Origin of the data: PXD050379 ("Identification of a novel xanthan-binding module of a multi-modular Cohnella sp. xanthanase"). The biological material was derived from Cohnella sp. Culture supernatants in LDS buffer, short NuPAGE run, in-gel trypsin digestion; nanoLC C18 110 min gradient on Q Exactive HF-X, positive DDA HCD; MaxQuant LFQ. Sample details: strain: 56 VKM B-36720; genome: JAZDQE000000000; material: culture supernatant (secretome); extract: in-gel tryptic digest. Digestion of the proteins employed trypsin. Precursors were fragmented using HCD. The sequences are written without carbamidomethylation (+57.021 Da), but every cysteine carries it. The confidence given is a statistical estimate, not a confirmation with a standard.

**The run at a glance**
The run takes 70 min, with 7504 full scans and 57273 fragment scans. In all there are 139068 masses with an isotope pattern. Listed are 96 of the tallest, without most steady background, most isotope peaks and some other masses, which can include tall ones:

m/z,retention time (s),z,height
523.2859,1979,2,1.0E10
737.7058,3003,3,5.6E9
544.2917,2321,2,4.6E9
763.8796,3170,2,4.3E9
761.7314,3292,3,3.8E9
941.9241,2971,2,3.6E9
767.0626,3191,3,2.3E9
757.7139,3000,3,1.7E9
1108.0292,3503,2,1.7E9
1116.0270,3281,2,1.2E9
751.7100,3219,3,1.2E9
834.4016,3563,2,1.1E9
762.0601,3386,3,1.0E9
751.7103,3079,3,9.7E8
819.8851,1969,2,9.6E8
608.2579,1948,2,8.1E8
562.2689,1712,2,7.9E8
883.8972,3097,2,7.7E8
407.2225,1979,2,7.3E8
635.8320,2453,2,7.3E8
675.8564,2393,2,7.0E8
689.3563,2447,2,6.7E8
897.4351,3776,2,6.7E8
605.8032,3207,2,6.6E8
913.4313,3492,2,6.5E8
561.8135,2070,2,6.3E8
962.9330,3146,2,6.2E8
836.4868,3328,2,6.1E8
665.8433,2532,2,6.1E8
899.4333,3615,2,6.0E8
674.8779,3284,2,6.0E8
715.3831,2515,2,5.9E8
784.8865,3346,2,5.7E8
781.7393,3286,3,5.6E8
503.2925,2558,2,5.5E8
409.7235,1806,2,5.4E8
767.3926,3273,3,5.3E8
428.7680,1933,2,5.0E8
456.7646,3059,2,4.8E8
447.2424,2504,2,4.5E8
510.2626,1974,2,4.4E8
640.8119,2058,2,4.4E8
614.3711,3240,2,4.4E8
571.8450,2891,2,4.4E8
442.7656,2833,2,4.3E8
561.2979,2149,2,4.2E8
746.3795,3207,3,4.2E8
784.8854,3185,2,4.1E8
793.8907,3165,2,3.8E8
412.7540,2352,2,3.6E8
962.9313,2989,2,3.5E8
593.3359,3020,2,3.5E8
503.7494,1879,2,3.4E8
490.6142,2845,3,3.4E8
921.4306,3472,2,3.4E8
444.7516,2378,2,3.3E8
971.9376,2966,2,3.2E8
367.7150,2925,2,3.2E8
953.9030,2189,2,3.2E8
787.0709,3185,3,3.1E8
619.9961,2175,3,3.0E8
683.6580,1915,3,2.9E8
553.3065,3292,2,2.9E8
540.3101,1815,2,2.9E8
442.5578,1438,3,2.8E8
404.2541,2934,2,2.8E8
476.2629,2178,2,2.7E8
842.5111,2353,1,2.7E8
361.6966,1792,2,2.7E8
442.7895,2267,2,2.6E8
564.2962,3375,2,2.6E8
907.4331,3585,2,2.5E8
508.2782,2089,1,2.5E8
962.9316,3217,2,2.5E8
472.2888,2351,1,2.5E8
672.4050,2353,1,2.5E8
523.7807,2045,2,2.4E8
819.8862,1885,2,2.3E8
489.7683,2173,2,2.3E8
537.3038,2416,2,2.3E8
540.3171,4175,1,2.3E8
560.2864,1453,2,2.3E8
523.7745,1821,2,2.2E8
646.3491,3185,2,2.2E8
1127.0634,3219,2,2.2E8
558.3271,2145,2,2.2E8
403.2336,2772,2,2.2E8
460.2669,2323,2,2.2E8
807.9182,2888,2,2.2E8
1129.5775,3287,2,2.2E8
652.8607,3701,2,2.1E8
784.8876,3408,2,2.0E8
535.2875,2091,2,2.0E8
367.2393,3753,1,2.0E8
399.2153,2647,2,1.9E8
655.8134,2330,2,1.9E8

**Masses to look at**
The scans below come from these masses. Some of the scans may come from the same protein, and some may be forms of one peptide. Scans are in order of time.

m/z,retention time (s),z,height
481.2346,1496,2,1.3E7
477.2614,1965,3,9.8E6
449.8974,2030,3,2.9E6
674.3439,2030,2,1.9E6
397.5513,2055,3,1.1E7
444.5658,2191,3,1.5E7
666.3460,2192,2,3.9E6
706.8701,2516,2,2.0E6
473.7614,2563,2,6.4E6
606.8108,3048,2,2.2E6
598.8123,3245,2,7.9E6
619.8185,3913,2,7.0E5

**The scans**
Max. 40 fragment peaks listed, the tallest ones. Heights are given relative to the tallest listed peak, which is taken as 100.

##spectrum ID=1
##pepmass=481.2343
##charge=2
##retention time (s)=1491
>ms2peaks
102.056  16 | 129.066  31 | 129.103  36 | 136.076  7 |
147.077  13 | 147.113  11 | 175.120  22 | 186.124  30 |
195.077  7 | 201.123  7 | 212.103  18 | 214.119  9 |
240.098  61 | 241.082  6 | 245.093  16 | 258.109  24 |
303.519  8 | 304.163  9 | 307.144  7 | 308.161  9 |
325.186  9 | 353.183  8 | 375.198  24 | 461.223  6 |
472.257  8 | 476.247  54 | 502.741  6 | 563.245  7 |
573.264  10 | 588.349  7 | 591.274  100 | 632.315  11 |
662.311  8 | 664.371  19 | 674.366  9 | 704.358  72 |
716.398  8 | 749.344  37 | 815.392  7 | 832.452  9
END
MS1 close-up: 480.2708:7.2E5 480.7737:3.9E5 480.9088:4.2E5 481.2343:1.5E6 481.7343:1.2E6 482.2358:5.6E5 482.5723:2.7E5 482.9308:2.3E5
What it could be:
* EQIDTAER, 0.99
Ions assigned: 591.274 is y5, 704.358 is y6, 240.098 is b2-H2O, 476.247 is y4, 258.109 is b2, 375.198 is y3, 175.120 is y1, 102.056 is a1, 573.264 is y5-H2O, 304.163 is y2, 353.183 is b3-H2O, 815.392 is y7-NH3, 241.082 is b2-NH3

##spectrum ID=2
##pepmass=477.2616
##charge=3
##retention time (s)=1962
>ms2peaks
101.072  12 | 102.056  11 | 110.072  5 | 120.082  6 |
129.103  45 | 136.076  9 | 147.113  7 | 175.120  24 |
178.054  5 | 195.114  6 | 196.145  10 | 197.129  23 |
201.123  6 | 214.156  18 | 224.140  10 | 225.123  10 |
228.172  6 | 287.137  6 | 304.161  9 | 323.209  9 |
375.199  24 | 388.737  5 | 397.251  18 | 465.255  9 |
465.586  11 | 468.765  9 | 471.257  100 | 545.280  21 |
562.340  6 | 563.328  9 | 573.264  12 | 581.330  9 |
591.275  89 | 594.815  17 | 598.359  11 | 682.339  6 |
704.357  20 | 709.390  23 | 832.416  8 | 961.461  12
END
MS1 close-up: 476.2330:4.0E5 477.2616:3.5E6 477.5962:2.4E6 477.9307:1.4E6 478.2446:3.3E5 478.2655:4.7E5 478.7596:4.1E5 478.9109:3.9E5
Compared with scan 1, this peptide measures about 468.31 Da heavier. The peaks in common include scan 1's y1, y2, y3, y5 and y6.
What it could be:
* QLVKEQIDTAER, 0.99
Ions assigned: 471.257 is p-H2O 3+, 591.275 is y5, 375.199 is y3, 175.120 is y1, 709.390 is b6-NH3, 545.280 is y9 2+, 704.357 is y6, 214.156 is a2, 594.815 is y10 2+, 573.264 is y5-H2O, 961.461 is y8, 101.072 is a1, 598.359 is b5, 102.056 is E immonium, 224.140 is b2-H2O, 225.123 is b2-NH3, 468.765 is b8-H2O 2+, 304.161 is y2, 323.209 is b3-H2O, 581.330 is b5-NH3, 832.416 is y7, 287.137 is y2-NH3, 228.172 is internal-VK

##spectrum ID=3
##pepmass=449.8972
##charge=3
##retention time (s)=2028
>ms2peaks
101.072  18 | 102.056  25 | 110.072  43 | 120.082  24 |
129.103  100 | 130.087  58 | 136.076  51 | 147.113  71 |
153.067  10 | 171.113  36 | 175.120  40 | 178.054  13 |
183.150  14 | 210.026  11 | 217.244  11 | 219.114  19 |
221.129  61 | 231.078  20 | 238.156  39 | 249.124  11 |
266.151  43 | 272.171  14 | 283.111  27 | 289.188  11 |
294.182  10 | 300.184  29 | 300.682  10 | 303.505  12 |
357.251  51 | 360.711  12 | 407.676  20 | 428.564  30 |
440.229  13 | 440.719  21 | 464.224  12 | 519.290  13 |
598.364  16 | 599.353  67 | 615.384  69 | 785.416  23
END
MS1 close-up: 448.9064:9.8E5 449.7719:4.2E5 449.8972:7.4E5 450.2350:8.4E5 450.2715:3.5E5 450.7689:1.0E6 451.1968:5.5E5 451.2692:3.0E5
What it could be:
* M[+15.9949]YGGQSTHIPLK, 0.90
Ions assigned: 129.103 is y1-H2O, 147.113 is y1, 130.087 is y1-NH3, 357.251 is y3, 136.076 is Y immonium, 110.072 is H immonium, 428.564 is p-CH4SO 3+, 283.111 is a2, 101.072 is Q immonium, 519.290 is y10 2+

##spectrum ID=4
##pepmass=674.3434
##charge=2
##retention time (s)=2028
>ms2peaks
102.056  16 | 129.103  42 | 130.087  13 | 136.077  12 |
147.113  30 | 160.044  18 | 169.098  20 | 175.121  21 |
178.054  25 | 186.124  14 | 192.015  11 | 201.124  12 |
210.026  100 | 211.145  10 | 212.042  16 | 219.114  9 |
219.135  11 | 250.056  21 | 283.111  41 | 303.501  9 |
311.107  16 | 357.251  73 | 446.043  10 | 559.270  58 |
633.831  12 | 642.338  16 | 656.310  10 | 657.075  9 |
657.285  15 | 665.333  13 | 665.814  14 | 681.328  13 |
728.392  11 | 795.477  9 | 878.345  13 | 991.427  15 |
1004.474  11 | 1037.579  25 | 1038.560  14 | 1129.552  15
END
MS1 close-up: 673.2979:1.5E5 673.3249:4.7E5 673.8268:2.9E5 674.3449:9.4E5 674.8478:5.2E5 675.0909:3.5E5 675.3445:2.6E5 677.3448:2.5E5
What it could be:
* M[+15.9949]YGGQSTHIPLK, 0.90
Ions assigned: 357.251 is y3, 129.103 is y1-H2O, 283.111 is a2, 147.113 is y1, 1037.579 is y10, 311.107 is b2, 991.427 is b9, 665.333 is p-H2O 2+, 130.087 is y1-NH3, 878.345 is b8, 136.077 is Y immonium, 795.477 is y7

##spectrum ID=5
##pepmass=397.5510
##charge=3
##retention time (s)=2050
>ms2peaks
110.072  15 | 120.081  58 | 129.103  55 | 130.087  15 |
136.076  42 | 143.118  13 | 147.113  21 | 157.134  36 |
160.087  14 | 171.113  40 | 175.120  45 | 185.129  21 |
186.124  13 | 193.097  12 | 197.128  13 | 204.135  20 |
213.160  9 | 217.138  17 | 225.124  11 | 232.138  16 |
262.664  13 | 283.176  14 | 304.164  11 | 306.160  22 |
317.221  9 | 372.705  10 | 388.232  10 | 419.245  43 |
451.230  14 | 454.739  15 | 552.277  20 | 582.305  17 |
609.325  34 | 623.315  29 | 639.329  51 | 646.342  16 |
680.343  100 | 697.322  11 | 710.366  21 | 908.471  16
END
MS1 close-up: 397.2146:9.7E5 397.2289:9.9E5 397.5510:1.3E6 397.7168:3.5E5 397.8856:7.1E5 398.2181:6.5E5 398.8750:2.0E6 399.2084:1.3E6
What it could be:
* PGKPTAGYLMR, 0.99
Ions assigned: 639.329 is y5, 175.120 is y1, 419.245 is y3, 136.076 is Y immonium, 306.160 is y2, 710.366 is y6, 582.305 is y4, 908.471 is y8, 232.138 is b5-H2O 2+, 454.739 is y8 2+, 283.176 is b3

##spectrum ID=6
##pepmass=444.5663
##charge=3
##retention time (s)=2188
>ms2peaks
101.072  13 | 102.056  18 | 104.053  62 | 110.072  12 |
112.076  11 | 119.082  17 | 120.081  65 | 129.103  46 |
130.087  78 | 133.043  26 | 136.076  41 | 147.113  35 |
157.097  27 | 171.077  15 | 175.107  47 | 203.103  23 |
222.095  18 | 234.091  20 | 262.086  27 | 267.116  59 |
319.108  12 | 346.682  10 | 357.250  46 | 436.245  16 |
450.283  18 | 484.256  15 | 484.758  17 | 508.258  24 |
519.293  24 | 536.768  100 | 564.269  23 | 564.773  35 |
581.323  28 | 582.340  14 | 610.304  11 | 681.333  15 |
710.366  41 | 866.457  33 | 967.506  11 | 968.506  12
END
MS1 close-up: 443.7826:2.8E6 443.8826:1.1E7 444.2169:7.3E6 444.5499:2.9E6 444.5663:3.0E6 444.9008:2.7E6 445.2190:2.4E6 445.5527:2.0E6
Compared with scan 3, the neutral mass is about 15.99 Da lighter. Recurring here: that scan's y1, y3 and y10 2+.
What it could be:
* MYGGQSTHIPLK, 0.90
Ions assigned: 130.087 is y1-NH3, 104.053 is M immonium, 267.116 is a2, 357.250 is y3, 129.103 is y1-H2O, 136.076 is Y immonium, 147.113 is y1, 519.293 is y10 2+, 101.072 is Q immonium, 110.072 is H immonium

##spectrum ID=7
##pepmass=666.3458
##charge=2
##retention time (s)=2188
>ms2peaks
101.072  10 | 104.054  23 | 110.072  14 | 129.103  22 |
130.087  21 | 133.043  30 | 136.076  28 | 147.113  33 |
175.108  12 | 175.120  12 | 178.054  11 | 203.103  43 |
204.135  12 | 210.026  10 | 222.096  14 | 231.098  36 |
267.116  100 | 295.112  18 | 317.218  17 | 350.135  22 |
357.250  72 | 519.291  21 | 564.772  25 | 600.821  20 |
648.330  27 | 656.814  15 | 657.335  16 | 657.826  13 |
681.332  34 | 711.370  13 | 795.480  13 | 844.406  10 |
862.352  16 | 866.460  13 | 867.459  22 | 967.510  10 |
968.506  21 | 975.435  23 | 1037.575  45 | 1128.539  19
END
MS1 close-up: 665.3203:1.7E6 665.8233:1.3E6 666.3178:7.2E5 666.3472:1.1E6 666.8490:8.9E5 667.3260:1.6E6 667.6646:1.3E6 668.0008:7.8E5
Same neutral mass as scan 6, in a different charge state and at about the same time. The peaks in common include that scan's y1, y3 and y10 2+.
What it could be:
* MYGGQSTHIPLK, 0.99
Ions assigned: 267.116 is a2, 357.250 is y3, 1037.575 is y10, 147.113 is y1, 136.076 is Y immonium, 975.435 is b9, 104.054 is M immonium, 129.103 is y1-H2O, 519.291 is y10 2+, 130.087 is y1-NH3, 600.821 is y11 2+, 295.112 is b2, 657.335 is p-H2O 2+, 862.352 is b8, 110.072 is H immonium, 657.826 is p-NH3 2+, 795.480 is y7, 101.072 is Q immonium

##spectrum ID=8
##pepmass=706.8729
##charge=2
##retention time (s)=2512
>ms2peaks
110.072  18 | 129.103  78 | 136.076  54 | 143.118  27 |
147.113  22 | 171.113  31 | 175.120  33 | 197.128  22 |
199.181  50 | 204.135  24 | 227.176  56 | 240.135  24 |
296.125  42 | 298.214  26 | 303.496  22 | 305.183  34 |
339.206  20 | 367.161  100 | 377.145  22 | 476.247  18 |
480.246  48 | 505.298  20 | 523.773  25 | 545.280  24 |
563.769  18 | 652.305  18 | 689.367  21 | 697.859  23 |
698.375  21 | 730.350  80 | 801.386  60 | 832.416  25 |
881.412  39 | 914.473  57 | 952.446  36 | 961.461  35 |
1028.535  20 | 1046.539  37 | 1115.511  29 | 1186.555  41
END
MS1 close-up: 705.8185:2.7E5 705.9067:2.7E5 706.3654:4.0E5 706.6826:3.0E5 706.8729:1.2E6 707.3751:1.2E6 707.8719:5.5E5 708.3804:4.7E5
Against scan 2, the neutral mass is about 17.03 Da lighter. Shared peaks include that scan's y1, y7, y8 and y9 2+.
What it could be:
* [-17.0265]-QLVKEQIDTAER, 0.90
Ions assigned: 961.461 is y8, 175.120 is y1, 832.416 is y7, 545.280 is y9 2+, 697.859 is p-H2O 2+, 197.128 is a2, 476.247 is y4

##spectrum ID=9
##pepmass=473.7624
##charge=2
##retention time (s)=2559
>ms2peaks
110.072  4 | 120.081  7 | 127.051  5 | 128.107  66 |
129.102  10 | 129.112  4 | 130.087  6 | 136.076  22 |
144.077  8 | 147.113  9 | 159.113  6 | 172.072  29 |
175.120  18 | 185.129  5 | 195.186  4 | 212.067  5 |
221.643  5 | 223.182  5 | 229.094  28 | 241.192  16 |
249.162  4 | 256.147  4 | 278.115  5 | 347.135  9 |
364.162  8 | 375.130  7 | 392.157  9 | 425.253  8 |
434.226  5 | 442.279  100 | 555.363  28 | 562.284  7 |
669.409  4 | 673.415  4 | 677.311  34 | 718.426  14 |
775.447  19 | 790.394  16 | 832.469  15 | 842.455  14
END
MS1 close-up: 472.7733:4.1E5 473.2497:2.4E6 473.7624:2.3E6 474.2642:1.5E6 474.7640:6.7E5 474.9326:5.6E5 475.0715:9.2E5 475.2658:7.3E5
What it could be:
* NGGYIPGIR, 0.99
Ions assigned: 442.279 is y4, 172.072 is b2, 555.363 is y5, 229.094 is b3, 136.076 is Y immonium, 775.447 is y7, 175.120 is y1, 832.469 is y8, 718.426 is y6, 392.157 is b4, 364.162 is a4, 425.253 is y4-NH3, 144.077 is a2, 375.130 is b4-NH3, 212.067 is b3-NH3, 278.115 is internal-GGY, 221.643 is y4 2+, 129.112 is R immonium

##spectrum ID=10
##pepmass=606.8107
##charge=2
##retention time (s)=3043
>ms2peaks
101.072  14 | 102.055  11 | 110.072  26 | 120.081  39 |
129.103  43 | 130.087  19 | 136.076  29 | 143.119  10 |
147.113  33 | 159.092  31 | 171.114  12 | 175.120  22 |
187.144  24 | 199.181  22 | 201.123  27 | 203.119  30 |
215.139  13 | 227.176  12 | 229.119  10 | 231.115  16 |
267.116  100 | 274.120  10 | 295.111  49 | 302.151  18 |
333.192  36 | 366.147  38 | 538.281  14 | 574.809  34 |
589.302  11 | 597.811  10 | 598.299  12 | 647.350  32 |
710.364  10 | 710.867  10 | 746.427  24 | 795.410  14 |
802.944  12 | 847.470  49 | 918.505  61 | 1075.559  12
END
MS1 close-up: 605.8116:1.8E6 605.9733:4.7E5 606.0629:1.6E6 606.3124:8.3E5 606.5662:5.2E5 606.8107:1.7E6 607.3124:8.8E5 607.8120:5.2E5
What it could be:
* M[+15.9949]FATVSNIWK, 0.99
Ions assigned: 267.116 is a2, 918.505 is y8, 847.470 is y7, 295.111 is b2, 129.103 is y1-H2O, 120.081 is F immonium, 366.147 is b3, 333.192 is y2, 574.809 is p-CH4SO 2+, 147.113 is y1, 647.350 is y5, 159.092 is W immonium, 201.123 is internal-TV, 746.427 is y6, 130.087 is y1-NH3, 302.151 is b3-CH4SO, 231.115 is b2-CH4SO, 598.299 is p-NH3 2+, 589.302 is b6-CH4SO, 597.811 is p-H2O 2+

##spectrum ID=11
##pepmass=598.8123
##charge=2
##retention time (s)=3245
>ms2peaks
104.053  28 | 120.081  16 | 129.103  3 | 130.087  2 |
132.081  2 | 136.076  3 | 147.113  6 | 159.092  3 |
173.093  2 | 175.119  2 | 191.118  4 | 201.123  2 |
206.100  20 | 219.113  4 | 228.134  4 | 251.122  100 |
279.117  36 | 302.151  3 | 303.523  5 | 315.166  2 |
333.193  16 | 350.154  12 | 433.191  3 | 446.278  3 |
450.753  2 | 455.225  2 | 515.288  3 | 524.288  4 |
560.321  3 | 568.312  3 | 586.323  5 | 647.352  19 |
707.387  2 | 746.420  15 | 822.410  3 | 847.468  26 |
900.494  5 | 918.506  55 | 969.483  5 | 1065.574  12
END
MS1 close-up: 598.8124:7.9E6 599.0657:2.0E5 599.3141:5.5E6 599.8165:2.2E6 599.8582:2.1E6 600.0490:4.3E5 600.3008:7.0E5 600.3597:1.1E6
Relative to scan 10, this peptide measures about 16.00 Da lighter. Shared peaks include scan 10's y1, y2, y5, y6, y7 and y8. Moved by the same mass: scan 10's b2 to 279.117, b3 to 350.154.
What it could be:
* MFATVSNIWK, 0.99
Ions assigned: 251.122 is a2, 918.506 is y8, 279.117 is b2, 104.053 is M immonium, 847.468 is y7, 647.352 is y5, 333.193 is y2, 120.081 is F immonium, 746.420 is y6, 350.154 is b3, 1065.574 is y9, 147.113 is y1, 900.494 is y8-H2O, 219.113 is internal-FA, 524.288 is y9-H2O 2+, 191.118 is internal-FA-CO, 228.134 is internal-NI, 129.103 is y1-H2O, 560.321 is y4, 446.278 is y3, 159.092 is W immonium, 433.191 is b4-H2O, 130.087 is y1-NH3, 173.093 is internal-AT, 201.123 is internal-TV, 450.753 is y8-H2O 2+, 315.166 is internal-SNI

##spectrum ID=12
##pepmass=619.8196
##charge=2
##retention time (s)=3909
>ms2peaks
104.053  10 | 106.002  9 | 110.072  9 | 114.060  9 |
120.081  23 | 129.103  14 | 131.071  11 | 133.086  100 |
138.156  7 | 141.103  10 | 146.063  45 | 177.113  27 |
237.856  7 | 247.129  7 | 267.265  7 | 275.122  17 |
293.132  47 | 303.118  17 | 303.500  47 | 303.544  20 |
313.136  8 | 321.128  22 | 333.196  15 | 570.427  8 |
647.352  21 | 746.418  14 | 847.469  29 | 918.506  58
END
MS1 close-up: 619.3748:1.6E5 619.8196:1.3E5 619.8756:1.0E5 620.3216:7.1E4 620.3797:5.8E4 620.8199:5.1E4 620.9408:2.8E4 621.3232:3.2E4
Relative to scan 11, this peptide measures about 42.01 Da heavier. Recurring here: scan 11's y2, y5, y6, y7 and y8. Shifted by that mass: scan 11's b2 to 321.128.
What it could be:
* [+42.0106]-MFATVSNIWK, 0.99
Ions assigned: 918.506 is y8, 293.132 is a2, 146.063 is a1, 847.469 is y7, 120.081 is F immonium, 321.128 is b2, 647.352 is y5, 303.118 is b2-H2O, 333.196 is y2, 746.418 is y6, 129.103 is y1-H2O, 104.053 is M immonium

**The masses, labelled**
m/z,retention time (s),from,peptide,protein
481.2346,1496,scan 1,EQIDTAER,atpF
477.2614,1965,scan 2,QLVKEQIDTAER,atpF
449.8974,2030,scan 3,M[+15.9949]YGGQSTHIPLK,secY
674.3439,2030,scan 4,M[+15.9949]YGGQSTHIPLK,secY
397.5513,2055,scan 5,PGKPTAGYLMR,secY
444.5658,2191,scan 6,MYGGQSTHIPLK,secY
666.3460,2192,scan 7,MYGGQSTHIPLK,secY
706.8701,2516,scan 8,[-17.0265]-QLVKEQIDTAER,atpF
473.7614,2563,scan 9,NGGYIPGIR,secY
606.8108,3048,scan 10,M[+15.9949]FATVSNIWK,secY
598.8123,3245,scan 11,MFATVSNIWK,secY
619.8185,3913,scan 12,[+42.0106]-MFATVSNIWK,secY

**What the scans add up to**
- Scans 1, 2 and 8: 2 peptides of ATP synthase subunit b (atpF, A0ABT6TVM2, Cohnella hashimotonis). These scans cover residues 39-50 of its 161 residues.
- Scans 3, 4, 5, 6, 7, 9, 10, 11 and 12: 4 peptides of Protein translocase subunit SecY (secY, A0ABT6T9B1, Cohnella hashimotonis). These scans cover residues 1-10, 255-266 and 344-363 of its 432 residues.